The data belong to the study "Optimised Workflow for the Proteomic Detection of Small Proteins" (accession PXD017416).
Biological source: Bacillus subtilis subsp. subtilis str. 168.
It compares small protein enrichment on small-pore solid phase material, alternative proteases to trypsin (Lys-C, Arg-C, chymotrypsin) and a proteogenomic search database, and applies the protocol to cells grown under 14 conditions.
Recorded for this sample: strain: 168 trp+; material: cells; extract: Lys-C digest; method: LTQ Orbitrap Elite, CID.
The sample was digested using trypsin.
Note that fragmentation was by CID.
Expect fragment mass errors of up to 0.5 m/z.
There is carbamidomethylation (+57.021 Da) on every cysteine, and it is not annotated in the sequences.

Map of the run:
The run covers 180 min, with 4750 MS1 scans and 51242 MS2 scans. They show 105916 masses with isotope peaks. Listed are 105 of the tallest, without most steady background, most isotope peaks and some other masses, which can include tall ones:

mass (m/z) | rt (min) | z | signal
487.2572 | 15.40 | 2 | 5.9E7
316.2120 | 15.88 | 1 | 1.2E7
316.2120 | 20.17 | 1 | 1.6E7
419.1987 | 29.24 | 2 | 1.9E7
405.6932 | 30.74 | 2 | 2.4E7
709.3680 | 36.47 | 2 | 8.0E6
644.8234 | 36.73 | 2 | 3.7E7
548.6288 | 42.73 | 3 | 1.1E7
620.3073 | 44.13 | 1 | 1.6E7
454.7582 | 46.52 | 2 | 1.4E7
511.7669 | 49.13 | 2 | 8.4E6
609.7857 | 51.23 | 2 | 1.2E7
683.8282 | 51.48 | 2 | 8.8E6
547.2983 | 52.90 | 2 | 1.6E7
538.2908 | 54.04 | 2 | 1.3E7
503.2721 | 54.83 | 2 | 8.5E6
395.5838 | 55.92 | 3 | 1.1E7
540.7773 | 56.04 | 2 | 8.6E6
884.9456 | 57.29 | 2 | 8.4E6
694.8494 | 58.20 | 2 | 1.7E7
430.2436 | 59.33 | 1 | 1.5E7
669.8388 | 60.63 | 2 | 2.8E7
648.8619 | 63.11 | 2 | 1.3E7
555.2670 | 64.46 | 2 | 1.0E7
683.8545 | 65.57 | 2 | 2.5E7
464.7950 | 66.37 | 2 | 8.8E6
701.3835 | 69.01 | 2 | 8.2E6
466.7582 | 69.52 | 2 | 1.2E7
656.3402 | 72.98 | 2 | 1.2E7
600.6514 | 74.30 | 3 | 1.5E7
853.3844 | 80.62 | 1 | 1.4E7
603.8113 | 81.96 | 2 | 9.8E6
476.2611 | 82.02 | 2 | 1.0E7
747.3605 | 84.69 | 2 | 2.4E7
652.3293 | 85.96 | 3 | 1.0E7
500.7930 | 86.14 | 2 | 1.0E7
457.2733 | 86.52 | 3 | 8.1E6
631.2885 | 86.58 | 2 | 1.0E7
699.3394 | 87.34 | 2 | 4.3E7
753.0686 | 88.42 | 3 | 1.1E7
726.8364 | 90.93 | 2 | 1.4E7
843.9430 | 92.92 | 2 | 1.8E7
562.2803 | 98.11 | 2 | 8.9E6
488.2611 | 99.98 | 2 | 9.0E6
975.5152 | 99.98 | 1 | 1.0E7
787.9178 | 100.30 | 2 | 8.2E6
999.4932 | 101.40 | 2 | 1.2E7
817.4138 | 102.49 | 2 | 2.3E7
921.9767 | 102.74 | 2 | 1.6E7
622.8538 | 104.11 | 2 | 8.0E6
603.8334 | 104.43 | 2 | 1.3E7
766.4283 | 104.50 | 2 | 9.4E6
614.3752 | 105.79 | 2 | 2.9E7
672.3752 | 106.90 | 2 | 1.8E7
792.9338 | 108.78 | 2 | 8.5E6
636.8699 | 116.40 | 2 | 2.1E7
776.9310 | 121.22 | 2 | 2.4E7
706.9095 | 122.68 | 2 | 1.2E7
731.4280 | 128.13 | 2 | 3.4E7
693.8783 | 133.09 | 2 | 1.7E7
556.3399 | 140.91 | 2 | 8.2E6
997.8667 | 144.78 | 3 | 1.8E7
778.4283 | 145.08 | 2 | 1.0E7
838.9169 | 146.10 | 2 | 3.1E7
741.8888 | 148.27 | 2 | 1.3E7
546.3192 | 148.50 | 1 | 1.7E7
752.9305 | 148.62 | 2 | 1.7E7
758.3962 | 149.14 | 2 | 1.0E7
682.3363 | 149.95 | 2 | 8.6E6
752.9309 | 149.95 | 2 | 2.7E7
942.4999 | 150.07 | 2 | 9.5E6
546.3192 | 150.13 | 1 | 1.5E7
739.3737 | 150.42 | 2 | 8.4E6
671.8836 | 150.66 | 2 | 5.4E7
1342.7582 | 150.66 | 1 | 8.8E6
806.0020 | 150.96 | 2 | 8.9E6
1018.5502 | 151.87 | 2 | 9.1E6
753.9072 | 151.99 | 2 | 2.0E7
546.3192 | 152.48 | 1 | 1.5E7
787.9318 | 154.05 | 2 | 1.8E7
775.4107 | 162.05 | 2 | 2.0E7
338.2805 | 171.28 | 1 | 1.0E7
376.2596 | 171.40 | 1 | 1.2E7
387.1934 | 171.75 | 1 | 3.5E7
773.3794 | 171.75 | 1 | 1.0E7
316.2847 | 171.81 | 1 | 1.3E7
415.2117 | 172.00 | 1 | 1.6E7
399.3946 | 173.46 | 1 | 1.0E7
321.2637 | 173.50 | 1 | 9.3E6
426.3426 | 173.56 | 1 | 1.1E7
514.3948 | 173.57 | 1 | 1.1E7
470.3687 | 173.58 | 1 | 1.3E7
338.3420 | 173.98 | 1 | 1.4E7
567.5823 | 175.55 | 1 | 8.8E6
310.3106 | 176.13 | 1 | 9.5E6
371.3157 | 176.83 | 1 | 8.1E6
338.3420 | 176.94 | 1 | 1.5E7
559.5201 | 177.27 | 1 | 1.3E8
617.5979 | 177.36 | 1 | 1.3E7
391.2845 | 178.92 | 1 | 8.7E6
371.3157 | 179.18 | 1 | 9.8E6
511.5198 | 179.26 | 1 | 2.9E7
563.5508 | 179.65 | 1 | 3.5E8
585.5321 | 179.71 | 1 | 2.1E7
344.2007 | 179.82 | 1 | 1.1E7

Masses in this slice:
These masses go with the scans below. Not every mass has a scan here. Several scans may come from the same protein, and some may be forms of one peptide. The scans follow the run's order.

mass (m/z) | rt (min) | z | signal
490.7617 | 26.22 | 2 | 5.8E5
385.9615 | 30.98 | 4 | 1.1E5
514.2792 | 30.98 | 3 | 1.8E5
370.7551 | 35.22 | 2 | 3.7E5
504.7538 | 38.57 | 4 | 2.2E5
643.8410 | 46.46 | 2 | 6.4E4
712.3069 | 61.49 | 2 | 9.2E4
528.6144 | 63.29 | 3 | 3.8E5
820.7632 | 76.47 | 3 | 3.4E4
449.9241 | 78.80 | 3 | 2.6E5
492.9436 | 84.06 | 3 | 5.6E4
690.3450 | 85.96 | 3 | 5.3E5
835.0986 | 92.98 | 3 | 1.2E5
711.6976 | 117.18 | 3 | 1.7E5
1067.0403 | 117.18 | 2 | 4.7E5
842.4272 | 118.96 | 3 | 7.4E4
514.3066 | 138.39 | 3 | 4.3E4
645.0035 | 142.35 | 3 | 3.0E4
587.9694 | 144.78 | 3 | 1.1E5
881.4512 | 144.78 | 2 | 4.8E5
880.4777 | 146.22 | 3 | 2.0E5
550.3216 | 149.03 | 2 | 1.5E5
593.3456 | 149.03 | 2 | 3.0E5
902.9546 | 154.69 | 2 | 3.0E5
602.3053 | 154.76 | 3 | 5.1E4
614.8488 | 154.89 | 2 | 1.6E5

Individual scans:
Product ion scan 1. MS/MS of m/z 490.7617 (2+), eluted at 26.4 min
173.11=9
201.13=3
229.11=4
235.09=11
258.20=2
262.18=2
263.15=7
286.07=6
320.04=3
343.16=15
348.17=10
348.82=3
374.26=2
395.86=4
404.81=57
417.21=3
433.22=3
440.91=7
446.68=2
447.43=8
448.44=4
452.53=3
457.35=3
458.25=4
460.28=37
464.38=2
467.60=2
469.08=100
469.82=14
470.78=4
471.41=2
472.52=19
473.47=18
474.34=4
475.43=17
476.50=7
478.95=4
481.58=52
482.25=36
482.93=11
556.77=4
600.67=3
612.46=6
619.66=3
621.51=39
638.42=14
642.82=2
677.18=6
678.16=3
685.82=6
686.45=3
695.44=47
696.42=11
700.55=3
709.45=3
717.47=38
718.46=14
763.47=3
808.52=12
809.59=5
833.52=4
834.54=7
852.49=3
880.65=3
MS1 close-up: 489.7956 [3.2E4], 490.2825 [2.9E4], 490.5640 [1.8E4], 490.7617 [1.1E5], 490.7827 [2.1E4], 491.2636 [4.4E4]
First choice: (carb)-EIGYTRAK
Reliability: 0.85
Close rivals: none close
Peaks accounted for:
ion	m/z
y3	374.26
y4	475.43
y5	638.42
y6	695.44
y6++	348.17
y7	808.52
y7++	404.81
b1	173.11
b3	343.16
b6	763.47
b7	834.54
y2-NH3	201.13
y4-H2O	457.35
a2	258.20
prec-H2O++	481.58
y4 iso1	476.50
y6 iso1	696.42
y7 iso1	809.59

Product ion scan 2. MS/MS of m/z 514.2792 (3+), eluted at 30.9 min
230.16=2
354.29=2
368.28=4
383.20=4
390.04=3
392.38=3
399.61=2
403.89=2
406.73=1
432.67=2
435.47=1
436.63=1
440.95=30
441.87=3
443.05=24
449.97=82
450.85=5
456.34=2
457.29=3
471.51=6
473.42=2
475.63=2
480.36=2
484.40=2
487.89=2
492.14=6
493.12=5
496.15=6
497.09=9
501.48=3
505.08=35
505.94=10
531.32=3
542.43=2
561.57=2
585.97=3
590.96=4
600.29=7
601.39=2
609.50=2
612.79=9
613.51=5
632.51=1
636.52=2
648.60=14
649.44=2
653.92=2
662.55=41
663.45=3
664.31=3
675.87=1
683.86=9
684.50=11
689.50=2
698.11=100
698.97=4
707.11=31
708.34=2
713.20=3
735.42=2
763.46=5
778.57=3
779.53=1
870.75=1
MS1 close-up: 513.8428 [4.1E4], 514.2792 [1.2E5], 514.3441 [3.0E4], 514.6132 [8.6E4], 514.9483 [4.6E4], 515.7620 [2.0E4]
First choice: VDRSAAYAARYVAK
Reliability: 0.99
Close rivals: none close
Peaks accounted for:
ion	m/z
y6	707.11
y7	778.57
y8++	471.51
y11++	585.97
y12+++	443.05
b6	600.29
b7	763.46
b10++	531.32
b11++	612.79
b12++	662.55
b13++	698.11
b6 iso1	601.39
y7 iso1	779.53

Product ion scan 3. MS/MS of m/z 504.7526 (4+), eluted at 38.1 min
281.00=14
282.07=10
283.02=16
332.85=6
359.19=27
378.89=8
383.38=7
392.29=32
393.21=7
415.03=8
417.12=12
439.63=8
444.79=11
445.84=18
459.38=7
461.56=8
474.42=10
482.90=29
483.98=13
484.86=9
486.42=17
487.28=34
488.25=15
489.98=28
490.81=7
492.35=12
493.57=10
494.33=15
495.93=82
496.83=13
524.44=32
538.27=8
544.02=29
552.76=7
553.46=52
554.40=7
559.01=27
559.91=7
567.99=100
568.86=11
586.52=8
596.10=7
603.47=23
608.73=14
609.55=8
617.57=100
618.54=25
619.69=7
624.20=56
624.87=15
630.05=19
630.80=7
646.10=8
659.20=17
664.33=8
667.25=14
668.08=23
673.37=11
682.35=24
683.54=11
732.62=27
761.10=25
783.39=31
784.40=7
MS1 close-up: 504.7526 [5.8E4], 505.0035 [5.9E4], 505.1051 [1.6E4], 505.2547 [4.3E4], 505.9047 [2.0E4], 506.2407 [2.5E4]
First choice: (carb)-NRRLFTSESVTEGHPDK
Reliability: 0.65
Close rivals: none close
Peaks accounted for:
ion	m/z
y3	359.19
y6	682.35
y7	783.39
y7++	392.29
b8++	524.44
b9++	567.99
b10++	617.57
b11++	668.08
b12++	732.62
b13++	761.10
b16+++	624.20
y6-H2O	664.33
b14+++ or y5	553.46
y6 iso1	683.54
y7 iso1	784.40

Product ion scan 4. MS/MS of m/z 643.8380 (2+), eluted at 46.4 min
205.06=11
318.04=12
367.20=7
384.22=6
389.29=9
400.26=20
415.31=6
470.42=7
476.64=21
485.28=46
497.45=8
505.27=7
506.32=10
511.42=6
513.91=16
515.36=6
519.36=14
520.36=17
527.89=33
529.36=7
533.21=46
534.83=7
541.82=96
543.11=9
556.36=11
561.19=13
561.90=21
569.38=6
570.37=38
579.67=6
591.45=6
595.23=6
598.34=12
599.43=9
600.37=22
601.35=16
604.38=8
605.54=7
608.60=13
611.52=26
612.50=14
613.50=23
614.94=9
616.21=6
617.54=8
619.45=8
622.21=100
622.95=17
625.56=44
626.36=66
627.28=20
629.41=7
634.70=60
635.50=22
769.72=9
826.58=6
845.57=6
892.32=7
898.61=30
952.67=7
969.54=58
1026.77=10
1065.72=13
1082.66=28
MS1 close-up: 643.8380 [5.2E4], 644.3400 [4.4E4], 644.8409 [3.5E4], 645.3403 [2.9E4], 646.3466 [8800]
First choice: AEQLRK(carb)EALGE
Reliability: 0.85
Close rivals: none close
Peaks accounted for:
ion	m/z
y2	205.06
y3	318.04
y4	389.29
y7	845.57
y10++	608.60
b5	598.34
b6	769.72
b7	898.61
b8	969.54
b8++	485.28
b9	1082.66
b9++	541.82
b8-NH3	952.67
b9-NH3	1065.72
prec-H2O++	634.70

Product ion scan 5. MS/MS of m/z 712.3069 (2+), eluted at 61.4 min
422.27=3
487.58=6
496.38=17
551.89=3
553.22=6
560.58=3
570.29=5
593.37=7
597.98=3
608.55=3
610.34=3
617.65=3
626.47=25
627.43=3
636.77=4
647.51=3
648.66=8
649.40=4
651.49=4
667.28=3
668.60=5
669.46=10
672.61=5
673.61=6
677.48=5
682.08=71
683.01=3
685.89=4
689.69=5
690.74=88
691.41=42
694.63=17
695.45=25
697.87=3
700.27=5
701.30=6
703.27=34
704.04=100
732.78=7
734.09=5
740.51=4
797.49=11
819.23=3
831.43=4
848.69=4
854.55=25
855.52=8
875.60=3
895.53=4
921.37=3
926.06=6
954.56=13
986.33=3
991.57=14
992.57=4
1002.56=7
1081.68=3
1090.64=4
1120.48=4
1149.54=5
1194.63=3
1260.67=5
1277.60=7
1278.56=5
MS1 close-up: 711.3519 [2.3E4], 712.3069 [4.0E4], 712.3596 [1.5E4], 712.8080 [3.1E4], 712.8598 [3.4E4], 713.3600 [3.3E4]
First choice: (carb)-EMEHGGFGNFQK
Reliability: 0.85
Close rivals: none close
Peaks accounted for:
ion	m/z
y3	422.27
y5	593.37
y6	740.51
y7	797.49
y8	854.55
y9	991.57
y9++	496.38
y11++	626.47
b4	570.29
b7	831.43
b9	1002.56
b10	1149.54
b11	1277.60
prec-H2O++	703.27
y8 iso1	855.52
y9 iso1	992.57
b11 iso1	1278.56

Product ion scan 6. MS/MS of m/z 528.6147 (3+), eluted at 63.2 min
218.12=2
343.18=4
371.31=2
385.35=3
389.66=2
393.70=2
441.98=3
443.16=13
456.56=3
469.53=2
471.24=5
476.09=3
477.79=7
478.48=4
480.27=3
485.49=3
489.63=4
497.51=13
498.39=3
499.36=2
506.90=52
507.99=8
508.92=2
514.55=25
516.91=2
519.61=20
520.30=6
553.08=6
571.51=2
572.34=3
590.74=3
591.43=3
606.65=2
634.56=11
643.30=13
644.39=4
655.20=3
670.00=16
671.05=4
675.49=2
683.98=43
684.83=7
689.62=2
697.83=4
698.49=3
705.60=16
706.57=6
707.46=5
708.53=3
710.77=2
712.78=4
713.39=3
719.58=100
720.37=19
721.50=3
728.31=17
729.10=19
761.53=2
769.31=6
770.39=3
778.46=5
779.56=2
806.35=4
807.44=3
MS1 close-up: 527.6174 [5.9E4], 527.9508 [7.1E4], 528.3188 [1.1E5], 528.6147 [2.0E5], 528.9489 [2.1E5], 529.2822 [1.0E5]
Compared with scan 2, the neutral mass is about 43.01 Da heavier. Recurring here: scan 2's y7 and y12+++. Moved by the same mass, divided by the ion's charge: scan 2's b6 to 643.30, b7 to 806.35, b11++ to 634.56, b12++ to 683.98, b13++ to 719.58.
First choice: (carb)-VDRSAAYAARYVAK
Reliability: 0.85
Close rivals: none close
Peaks accounted for:
ion	m/z
y2	218.12
y4	480.27
y7	778.46
y9++	506.90
y12+++	443.16
b5	572.34
b6	643.30
b7	806.35
b11++	634.56
b12++	683.98
b13++	719.58
b6 iso1	644.39
y7 iso1	779.56
b7 iso1	807.44

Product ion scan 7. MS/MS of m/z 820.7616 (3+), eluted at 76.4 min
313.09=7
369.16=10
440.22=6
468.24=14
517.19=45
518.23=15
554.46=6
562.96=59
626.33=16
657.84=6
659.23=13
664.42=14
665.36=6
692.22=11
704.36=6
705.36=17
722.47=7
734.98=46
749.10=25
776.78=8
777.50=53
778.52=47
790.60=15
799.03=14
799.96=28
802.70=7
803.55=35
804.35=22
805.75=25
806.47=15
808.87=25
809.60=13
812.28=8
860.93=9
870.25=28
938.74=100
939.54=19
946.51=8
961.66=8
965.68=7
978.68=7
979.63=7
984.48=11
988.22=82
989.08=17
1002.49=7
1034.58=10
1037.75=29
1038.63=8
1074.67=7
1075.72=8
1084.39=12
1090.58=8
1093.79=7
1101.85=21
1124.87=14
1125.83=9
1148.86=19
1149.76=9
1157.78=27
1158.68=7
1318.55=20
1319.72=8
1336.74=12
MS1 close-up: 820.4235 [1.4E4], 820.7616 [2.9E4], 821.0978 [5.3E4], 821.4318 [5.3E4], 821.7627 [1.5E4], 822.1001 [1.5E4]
First choice: EEGAVVHELSGVEPNPRLATVEK
Reliability: 0.99
Close rivals: none close
Peaks accounted for:
ion	m/z
y10	1124.87
y10++	562.96
y13++	705.36
y14++	749.10
y15++	805.75
y16++	870.25
y17++	938.74
y17+++	626.33
y18++	988.22
y18+++	659.23
y19++	1037.75
y19+++	692.22
y21++	1101.85
y21+++	734.98
b7	722.47
b13	1336.74
b22++	1157.78
b4-H2O	369.16
b5-H2O	468.24
b7-H2O	704.36
b9-H2O	946.51
b11-H2O	1090.58
y10 iso1	1125.83

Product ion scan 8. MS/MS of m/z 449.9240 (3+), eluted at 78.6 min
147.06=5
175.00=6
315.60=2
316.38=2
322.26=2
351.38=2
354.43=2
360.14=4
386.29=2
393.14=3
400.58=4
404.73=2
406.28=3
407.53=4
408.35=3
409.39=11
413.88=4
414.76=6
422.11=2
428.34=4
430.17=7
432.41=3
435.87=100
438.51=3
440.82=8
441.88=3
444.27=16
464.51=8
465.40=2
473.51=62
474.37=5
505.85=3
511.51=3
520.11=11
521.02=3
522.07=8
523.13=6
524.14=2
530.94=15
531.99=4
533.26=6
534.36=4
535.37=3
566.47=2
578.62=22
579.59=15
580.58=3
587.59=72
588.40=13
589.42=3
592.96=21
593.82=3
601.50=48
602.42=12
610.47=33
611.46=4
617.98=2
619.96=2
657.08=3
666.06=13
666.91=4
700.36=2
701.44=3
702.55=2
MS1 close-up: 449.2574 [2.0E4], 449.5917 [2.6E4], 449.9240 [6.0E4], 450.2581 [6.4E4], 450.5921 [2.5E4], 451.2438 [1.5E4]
First choice: (carb)-MLDLRRPIYK
Reliability: 0.90
Close rivals: none close
Peaks accounted for:
ion	m/z
y7++	473.51
y8++	530.94
y9++	587.59
b1	175.00
b9++	601.50
y4 or b8++	520.11
y9-H2O++ or y9-NH3++	578.62
prec-H2O+++	444.27

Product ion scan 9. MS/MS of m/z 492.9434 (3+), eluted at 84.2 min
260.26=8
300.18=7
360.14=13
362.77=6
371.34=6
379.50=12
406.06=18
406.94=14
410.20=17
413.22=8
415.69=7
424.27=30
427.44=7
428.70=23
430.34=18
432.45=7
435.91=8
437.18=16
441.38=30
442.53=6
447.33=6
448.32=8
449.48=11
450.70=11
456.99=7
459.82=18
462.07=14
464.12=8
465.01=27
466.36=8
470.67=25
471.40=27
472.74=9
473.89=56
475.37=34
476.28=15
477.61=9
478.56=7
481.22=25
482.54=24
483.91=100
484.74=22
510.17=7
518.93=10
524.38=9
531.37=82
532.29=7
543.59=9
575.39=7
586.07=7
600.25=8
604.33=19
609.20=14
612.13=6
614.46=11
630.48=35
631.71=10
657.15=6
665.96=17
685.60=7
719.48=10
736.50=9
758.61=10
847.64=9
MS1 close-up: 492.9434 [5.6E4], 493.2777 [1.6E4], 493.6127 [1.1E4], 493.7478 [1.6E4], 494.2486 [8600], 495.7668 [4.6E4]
First choice: RNGLYDQVTGILK
Reliability: 0.99
Close rivals: none close
Peaks accounted for:
ion	m/z
y2	260.26
y4	430.34
y5	531.37
y6	630.48
y7	758.61
y9++	518.93
y10++	575.39
b4	441.38
b5	604.33
b6	719.48
b6++	360.14
b7++	424.27
b8++	473.89
b9++	524.38
b12++	665.96
a3	300.18
b4 iso1	442.53
y5 iso1	532.29

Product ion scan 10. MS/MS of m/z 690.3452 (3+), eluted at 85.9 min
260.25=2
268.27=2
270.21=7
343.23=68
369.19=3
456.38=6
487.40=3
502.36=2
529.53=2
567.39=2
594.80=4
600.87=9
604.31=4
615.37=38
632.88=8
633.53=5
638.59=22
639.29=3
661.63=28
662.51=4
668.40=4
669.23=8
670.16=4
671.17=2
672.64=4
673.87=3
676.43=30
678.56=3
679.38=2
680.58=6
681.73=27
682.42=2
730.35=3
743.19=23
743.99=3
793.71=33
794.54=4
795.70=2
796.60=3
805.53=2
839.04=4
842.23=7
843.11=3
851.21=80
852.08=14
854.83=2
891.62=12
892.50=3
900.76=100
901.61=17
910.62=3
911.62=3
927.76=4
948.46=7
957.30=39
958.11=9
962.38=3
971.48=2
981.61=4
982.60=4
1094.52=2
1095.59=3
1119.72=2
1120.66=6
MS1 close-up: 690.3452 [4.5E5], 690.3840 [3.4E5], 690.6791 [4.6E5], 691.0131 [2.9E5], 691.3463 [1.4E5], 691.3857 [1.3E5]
First choice: (carb)-IIVDTYGGYARHGGGAFSGK
Reliability: 0.80
Close rivals: none close
Peaks accounted for:
ion	m/z
y10++	487.40
y12++	604.31
y14++	661.63
y15++	743.19
y16++	793.71
y17++	851.21
y18++	900.76
y18+++	600.87
y19++	957.30
y19+++	638.59
b2	270.21
b3	369.19
b7	805.53
y18-H2O++	891.62
b6-H2O	730.35

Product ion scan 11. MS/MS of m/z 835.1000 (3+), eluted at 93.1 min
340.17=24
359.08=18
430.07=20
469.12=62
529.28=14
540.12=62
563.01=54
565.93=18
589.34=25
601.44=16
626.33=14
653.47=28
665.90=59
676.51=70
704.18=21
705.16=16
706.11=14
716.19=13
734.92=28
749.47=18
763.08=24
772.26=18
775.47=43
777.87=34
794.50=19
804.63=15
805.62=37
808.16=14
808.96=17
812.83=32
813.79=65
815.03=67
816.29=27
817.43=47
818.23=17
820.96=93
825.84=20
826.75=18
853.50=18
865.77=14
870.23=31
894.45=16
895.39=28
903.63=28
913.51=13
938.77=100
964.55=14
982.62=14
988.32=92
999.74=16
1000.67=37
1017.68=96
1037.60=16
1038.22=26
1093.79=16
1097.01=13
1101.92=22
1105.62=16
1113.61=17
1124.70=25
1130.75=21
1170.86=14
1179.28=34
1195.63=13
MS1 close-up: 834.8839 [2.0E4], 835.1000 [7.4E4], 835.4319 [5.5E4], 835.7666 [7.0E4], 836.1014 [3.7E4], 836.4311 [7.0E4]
Relative to scan 7, the neutral mass is about 43.02 Da heavier. The peaks in common include that scan's y10++, y15++, y16++, y17++, y18++, y19++, y21++ and y21+++. Moved by the same mass, divided by the ion's charge: scan 7's b22++ to 1179.28.
First choice: (carb)-EEGAVVHELSGVEPNPRLATVEK
Reliability: 0.85
Close rivals: none close
Peaks accounted for:
ion	m/z
y8	913.51
y10	1124.70
y10++	563.01
y15++	805.62
y16++	870.23
y17++	938.77
y18++	988.32
y19++	1037.60
y21++	1101.92
y21+++	734.92
y22+++	777.87
b3	359.08
b4	430.07
b8	894.45
b22++	1179.28
b21-H2O++	1105.62
b5 or y5-H2O	529.28

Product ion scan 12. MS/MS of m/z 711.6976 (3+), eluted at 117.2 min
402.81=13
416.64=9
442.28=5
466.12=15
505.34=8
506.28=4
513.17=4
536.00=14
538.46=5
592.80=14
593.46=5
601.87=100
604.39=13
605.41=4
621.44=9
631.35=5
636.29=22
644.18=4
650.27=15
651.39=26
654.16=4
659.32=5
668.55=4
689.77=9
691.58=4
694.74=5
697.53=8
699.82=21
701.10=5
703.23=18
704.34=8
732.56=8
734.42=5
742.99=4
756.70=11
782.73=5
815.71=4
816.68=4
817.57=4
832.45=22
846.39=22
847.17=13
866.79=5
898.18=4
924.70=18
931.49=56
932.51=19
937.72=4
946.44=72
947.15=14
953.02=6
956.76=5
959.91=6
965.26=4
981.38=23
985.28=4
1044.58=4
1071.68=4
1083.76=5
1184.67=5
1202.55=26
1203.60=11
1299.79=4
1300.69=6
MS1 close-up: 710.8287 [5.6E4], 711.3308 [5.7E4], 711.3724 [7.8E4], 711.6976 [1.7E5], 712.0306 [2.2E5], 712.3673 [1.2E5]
First choice: (carb)-EHVINPVVPEELIDEETK
Reliability: 0.85
Close rivals: none close
Peaks accounted for:
ion	m/z
y5	621.44
y6	734.42
y10	1202.55
y10++	601.87
y11++	651.39
y12++	701.10
y17++	981.38
b5	636.29
b7	832.45
b7++	416.64
b8	931.49
b8++	466.12
b13++	756.70
y10-H2O++	592.80
b8 iso1	932.51
y10 iso1	1203.60

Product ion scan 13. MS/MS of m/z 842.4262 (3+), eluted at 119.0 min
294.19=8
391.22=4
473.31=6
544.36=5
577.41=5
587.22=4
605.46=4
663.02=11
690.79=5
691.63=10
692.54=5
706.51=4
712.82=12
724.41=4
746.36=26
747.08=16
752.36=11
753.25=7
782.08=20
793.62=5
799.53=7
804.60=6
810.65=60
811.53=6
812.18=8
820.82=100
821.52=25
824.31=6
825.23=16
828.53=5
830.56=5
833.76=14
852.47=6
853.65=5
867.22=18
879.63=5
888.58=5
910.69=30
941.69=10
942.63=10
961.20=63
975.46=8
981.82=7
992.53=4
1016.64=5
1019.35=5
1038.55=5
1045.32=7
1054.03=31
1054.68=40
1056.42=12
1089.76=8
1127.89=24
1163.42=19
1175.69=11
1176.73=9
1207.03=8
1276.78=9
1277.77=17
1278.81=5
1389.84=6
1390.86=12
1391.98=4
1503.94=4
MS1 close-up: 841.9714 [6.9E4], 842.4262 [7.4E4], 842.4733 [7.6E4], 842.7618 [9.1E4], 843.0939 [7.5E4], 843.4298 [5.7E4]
First choice: LSAFWTSLGAPSRLADYNIGEEK
Reliability: 0.99
Close rivals: none close
Peaks accounted for:
ion	m/z
y7	852.47
y9	1038.55
y13++	746.36
y14++	782.08
y15++	810.65
y16++	867.22
y17++	910.69
y18++	961.20
y19++	1054.03
y20++	1127.89
y20+++	752.36
y21++	1163.42
y22++	1207.03
b5	605.46
b6	706.51
b5-H2O	587.22
b8-H2O	888.58
b10-H2O	1016.64
b16-H2O++	828.53
a4	391.22

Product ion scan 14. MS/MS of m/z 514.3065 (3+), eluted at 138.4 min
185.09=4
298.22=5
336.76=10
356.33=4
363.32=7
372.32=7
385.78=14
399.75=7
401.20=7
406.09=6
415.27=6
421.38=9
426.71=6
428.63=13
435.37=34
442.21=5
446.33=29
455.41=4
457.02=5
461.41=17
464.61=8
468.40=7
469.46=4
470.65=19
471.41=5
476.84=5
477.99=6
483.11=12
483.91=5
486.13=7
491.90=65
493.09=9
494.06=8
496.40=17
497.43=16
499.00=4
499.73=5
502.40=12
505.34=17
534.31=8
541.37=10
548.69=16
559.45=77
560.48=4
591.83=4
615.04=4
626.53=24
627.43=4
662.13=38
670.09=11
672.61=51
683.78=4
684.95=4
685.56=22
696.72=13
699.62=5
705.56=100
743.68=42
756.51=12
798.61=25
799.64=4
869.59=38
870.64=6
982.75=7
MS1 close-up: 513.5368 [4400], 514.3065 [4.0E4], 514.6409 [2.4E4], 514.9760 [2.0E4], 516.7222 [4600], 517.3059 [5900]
First choice: LNKDDVLAILRASL
Reliability: 0.99
Close rivals: none close
Peaks accounted for:
ion	m/z
y4	446.33
y5	559.45
y6	672.61
y7	743.68
y7++	372.32
b3	356.33
b6	685.56
b7	798.61
b8	869.59
b8++	435.37
b9	982.75
b9++	491.90
b10++	548.69
b11++	626.53
b12++	662.13
b13++	705.56
b9-H2O++	483.11
b13-H2O++	696.72
y5 iso1	560.48
b7 iso1	799.64
b8 iso1	870.64

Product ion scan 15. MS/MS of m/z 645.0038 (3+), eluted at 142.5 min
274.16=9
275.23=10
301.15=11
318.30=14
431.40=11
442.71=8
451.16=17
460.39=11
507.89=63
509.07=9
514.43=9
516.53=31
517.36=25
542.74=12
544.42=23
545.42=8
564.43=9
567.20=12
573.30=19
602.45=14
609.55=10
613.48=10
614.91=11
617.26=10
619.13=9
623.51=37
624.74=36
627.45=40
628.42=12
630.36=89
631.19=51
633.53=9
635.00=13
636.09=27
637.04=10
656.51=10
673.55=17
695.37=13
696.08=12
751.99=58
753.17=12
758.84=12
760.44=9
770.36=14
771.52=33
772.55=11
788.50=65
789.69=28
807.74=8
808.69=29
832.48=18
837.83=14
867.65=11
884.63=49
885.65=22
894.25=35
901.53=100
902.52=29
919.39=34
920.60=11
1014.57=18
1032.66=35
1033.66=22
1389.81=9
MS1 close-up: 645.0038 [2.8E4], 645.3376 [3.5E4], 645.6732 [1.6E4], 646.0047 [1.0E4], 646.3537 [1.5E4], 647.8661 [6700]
First choice: ICDQISDSILDEILK(carb)K
Reliability: 0.90
Close rivals: none close
Peaks accounted for:
ion	m/z
y2	318.30
y3	431.40
y4	544.42
y5	673.55
y6	788.50
y7	901.53
y8	1014.57
y8++	507.89
b2	274.16
b5	630.36
b7	832.48
b8	919.39
b8++	460.39
b9	1032.66
b9++	516.53
b10++	573.30
b12	1389.81
b12++	695.37
b13++	751.99
b14++	808.69
b15++	894.25
b10-H2O++	564.43
y4 iso1	545.42
y6 iso1	789.69
y7 iso1	902.52
b9 iso1	1033.66

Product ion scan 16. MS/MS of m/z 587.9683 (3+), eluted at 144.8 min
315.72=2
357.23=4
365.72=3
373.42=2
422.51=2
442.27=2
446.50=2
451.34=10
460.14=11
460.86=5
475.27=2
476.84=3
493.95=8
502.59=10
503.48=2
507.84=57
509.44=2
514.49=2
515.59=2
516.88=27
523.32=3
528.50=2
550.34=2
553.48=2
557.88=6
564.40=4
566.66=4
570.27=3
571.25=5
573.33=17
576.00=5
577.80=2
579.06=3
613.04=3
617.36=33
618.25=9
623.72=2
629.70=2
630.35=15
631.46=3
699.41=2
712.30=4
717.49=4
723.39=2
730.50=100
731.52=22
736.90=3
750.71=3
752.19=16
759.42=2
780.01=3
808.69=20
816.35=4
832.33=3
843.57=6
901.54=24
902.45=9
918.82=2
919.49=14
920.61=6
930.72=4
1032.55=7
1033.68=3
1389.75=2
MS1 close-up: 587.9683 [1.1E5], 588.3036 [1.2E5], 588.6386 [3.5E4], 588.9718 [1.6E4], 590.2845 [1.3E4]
Relative to scan 15, this peptide measures about 171.11 Da lighter. The peaks in common include scan 15's b8, b8++, b9, b9++, b10++, b12, b13++ and b14++. Moved by the same mass: that scan's y4 to 373.42 (y3 here), y6 to 617.36 (y5 here), y7 to 730.50 (y6 here), y8 to 843.57 (y7 here).
First choice: ICDQISDSILDEILK
Reliability: 0.99
Close rivals: none close
Peaks accounted for:
ion	m/z
y3	373.42
y5	617.36
y6	730.50
y6++	365.72
y7	843.57
y8	930.72
y9++	523.32
b5	630.35
b6	717.49
b7	832.33
b8	919.49
b8++	460.14
b9	1032.55
b9++	516.88
b10++	573.33
b12	1389.75
b13++	752.19
b14++	808.69
y9-H2O++	514.49
y10-H2O++	557.88
b6-H2O	699.41
b8-H2O++	451.34
b9-H2O++	507.84
b10-H2O++	564.40
y5 iso1	618.25
b5 iso1	631.46
y6 iso1	731.52
b8 iso1	920.61
b9 iso1	1033.68

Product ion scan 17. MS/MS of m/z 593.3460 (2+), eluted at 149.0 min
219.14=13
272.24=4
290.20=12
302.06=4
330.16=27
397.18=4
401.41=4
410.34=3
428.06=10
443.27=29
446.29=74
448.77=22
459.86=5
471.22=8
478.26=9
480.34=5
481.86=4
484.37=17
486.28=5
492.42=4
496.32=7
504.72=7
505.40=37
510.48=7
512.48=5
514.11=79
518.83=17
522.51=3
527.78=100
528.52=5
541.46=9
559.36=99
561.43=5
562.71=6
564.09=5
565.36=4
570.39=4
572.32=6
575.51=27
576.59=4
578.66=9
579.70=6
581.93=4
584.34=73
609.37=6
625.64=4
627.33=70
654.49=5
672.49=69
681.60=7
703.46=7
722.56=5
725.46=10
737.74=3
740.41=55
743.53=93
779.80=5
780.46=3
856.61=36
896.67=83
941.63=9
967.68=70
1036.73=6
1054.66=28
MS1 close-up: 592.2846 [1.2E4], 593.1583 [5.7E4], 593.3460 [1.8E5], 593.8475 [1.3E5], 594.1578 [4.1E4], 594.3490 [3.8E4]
Compared with scan 14, the neutral mass is about 355.22 Da lighter. Recurring here: scan 14's y4, y5, y6 and y7. Moved by the same mass, divided by the ion's charge: that scan's b6 to 330.16 (b3 here), b7 to 443.27 (b4 here), b9 to 627.33 (b6 here), b11++ to 448.77 (b8++ here), b12++ to 484.37 (b9++ here).
First choice: DDVLAILRASL
Reliability: 0.99
Close rivals: none close
Peaks accounted for:
ion	m/z
y2	219.14
y3	290.20
y4	446.29
y5	559.36
y6	672.49
y7	743.53
y8	856.61
y9++	478.26
b3	330.16
b4	443.27
b6	627.33
b7	740.41
b8	896.67
b8++	448.77
b9	967.68
b9++	484.37
b10	1054.66
b10++	527.78
y3-H2O	272.24
y5-H2O	541.46
y6-H2O	654.49
y7-H2O	725.46
b5-H2O	496.32
b6-H2O	609.37
b7-H2O	722.56
b10-H2O	1036.73
b10-H2O++	518.83
a5	486.28
prec-H2O++	584.34

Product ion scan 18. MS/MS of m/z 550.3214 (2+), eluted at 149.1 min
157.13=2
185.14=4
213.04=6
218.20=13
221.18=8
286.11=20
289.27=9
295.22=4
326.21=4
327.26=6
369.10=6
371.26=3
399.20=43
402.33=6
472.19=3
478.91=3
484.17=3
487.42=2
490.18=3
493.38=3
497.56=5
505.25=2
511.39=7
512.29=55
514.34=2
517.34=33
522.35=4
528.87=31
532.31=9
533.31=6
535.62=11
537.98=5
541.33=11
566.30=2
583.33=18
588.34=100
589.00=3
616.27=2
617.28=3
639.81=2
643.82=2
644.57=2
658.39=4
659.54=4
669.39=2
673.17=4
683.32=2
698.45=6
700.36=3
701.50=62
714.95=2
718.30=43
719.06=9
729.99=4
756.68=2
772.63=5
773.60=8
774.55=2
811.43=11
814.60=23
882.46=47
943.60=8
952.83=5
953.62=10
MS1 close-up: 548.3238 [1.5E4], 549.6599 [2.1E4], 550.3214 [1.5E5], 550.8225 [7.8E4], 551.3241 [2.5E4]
First choice: (carb)-LELIADIAAK
Reliability: 0.90
Close rivals: none close
Peaks accounted for:
ion	m/z
y2	218.20
y3	289.27
y4	402.33
y5	517.34
y6	588.34
y7	701.50
y8	814.60
y9	943.60
b1	157.13
b2	286.11
b3	399.20
b4	512.29
b5	583.33
b6	698.45
b7	811.43
b8	882.46
b9	953.62
a3	371.26
prec-H2O++	541.33

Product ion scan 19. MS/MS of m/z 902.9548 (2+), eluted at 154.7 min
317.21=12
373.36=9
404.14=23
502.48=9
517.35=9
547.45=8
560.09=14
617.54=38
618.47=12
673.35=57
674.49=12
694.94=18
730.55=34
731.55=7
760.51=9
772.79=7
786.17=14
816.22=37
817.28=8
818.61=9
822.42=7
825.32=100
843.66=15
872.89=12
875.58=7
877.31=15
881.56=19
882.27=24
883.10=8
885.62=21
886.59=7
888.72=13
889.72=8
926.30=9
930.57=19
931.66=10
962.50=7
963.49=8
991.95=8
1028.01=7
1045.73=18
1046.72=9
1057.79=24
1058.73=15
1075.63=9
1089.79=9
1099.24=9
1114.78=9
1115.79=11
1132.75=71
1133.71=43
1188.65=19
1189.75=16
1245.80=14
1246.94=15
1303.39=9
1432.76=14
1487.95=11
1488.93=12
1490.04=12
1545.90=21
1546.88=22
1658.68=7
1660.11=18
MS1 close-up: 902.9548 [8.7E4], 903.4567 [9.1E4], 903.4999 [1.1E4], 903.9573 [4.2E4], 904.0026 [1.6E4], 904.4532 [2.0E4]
Against scan 16, the neutral mass is about 43.01 Da heavier. The peaks in common include scan 16's y3, y5, y6, y7 and y8. Moved by the same mass: scan 16's b5 to 673.35, b6 to 760.51, b7 to 875.58, b8 to 962.50, b9 to 1075.63.
First choice: (carb)-ICDQISDSILDEILK
Reliability: 0.90
Close rivals: none close
Peaks accounted for:
ion	m/z
y3	373.36
y4	502.48
y5	617.54
y6	730.55
y7	843.66
y8	930.57
y9	1045.73
y10	1132.75
y11	1245.80
y13	1488.93
y14++	825.32
b2	317.21
b5	673.35
b6	760.51
b7	875.58
b8	962.50
b9	1075.63
b10	1188.65
b12	1432.76
b13	1545.90
y10-H2O	1114.78
y10-NH3	1115.79
y14-H2O++	816.22
a3	404.14
y5 iso1	618.47
b5 iso1	674.49
y6 iso1	731.55
y8 iso1	931.66
y9 iso1	1046.72
y10 iso1	1133.71
b10 iso1	1189.75
y13 iso1	1490.04
b13 iso1	1546.88

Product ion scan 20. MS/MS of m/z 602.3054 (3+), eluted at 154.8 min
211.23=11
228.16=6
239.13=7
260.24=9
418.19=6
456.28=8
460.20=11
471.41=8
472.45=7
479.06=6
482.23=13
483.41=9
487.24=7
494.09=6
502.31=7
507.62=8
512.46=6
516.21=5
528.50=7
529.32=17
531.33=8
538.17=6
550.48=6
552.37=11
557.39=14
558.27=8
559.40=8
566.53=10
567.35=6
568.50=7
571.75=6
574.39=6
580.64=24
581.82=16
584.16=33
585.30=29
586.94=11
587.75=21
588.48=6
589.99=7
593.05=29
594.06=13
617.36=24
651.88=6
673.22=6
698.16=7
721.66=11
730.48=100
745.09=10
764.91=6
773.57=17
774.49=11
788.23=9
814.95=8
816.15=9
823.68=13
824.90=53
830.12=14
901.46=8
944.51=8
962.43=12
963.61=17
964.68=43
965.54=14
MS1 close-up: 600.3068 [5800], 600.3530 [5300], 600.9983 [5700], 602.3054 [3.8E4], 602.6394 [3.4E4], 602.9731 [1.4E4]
Same neutral mass as scan 19, at another charge and at about the same time. Recurring here: scan 19's b5, b8, y4, y5, y6 and y14++.
First choice: (carb)-ICDQISDSILDEILK
Reliability: 0.80
Close rivals: none close
Peaks accounted for:
ion	m/z
y2	260.24
y4	502.31
y5	617.36
y6	730.48
y13++	745.09
y14++	824.90
b5	673.22
b8	962.43
b13++	773.57
b14++	830.12
y14-H2O++	816.15
b8-H2O	944.51
b9-H2O++	529.32

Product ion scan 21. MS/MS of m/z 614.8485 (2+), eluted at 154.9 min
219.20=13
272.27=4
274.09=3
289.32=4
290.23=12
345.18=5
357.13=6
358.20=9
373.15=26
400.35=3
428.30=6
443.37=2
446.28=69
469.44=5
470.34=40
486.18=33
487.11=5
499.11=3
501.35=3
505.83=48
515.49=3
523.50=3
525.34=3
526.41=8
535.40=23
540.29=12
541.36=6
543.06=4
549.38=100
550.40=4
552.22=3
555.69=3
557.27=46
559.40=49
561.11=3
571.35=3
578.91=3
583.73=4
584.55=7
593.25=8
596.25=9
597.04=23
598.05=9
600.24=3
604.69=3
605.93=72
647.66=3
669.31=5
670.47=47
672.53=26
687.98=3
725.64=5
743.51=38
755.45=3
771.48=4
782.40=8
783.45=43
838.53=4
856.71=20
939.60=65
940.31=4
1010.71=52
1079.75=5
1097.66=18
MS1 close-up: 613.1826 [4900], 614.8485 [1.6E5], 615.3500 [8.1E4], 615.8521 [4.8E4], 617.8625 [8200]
Relative to scan 17, this peptide measures about 43.00 Da heavier. Shared peaks include scan 17's y2, y3, y4, y5, y6, y7 and y8. Moved by the same mass: that scan's b3 to 373.15, b4 to 486.18, b6 to 670.47, b7 to 783.45, b8 to 939.60.
First choice: (carb)-DDVLAILRASL
Reliability: 0.90
Close rivals: none close
Peaks accounted for:
ion	m/z
y2	219.20
y3	290.23
y4	446.28
y5	559.40
y6	672.53
y7	743.51
y8	856.71
b2	274.09
b3	373.15
b4	486.18
b5	557.27
b6	670.47
b7	783.45
b8	939.60
b8++	470.34
b9	1010.71
b9++	505.83
b10	1097.66
b10++	549.38
y3-H2O	272.27
y4-H2O	428.30
y8-H2O	838.53
b10-H2O	1079.75
a3	345.18
a7	755.45
b5-NH3 or b10-H2O++	540.29
prec-H2O++	605.93
b4 iso1	487.11

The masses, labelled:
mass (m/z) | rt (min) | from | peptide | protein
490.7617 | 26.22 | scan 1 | (carb)-EIGYTRAK | metK
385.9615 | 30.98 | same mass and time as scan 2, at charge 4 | VDRSAAYAARYVAK | metK
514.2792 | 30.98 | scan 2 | VDRSAAYAARYVAK | metK
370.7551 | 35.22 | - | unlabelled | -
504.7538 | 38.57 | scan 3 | (carb)-NRRLFTSESVTEGHPDK (uncertain) | metK, if the peptide is right
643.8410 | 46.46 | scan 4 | AEQLRK(carb)EALGE | metK
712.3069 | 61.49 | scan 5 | (carb)-EMEHGGFGNFQK | yugK
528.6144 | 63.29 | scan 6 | (carb)-VDRSAAYAARYVAK | metK
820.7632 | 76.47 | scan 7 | EEGAVVHELSGVEPNPRLATVEK | yugK
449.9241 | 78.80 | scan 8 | (carb)-MLDLRRPIYK | metK
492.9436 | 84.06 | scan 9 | RNGLYDQVTGILK | yugK
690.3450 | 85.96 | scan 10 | (carb)-IIVDTYGGYARHGGGAFSGK (uncertain) | metK, if the peptide is right
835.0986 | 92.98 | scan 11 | (carb)-EEGAVVHELSGVEPNPRLATVEK | yugK
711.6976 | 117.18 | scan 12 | (carb)-EHVINPVVPEELIDEETK | metK
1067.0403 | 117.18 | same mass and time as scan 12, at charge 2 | (carb)-EHVINPVVPEELIDEETK | metK
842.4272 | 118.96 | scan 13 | LSAFWTSLGAPSRLADYNIGEEK | yugK
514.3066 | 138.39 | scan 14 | LNKDDVLAILRASL | yugK
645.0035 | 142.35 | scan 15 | ICDQISDSILDEILK(carb)K | metK
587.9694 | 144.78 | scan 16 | ICDQISDSILDEILK | metK
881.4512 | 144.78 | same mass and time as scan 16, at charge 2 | ICDQISDSILDEILK | metK
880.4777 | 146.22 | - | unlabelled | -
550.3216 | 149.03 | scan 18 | (carb)-LELIADIAAK | yugK
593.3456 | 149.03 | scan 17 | DDVLAILRASL | yugK
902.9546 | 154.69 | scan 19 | (carb)-ICDQISDSILDEILK | metK
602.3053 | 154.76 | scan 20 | (carb)-ICDQISDSILDEILK (uncertain) | metK, if the peptide is right
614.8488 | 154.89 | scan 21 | (carb)-DDVLAILRASL | yugK

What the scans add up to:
- Scans 1, 2, 4, 6, 8, 12, 15, 16 and 19: 7 peptides of S-adenosylmethionine synthase (metK, P54419). These scans cover residues 21-36, 77-84, 219-236, 285-298, 358-367 and 390-400 of its 400 residues. Scans 3, 10 and 20 may belong here too.
- Scans 5, 7, 9, 11, 13, 14, 17, 18 and 21: 7 peptides of Probable NADH-dependent butanol dehydrogenase 2 (yugK, O05240). These scans cover residues 44-79 and 332-390 of its 390 residues.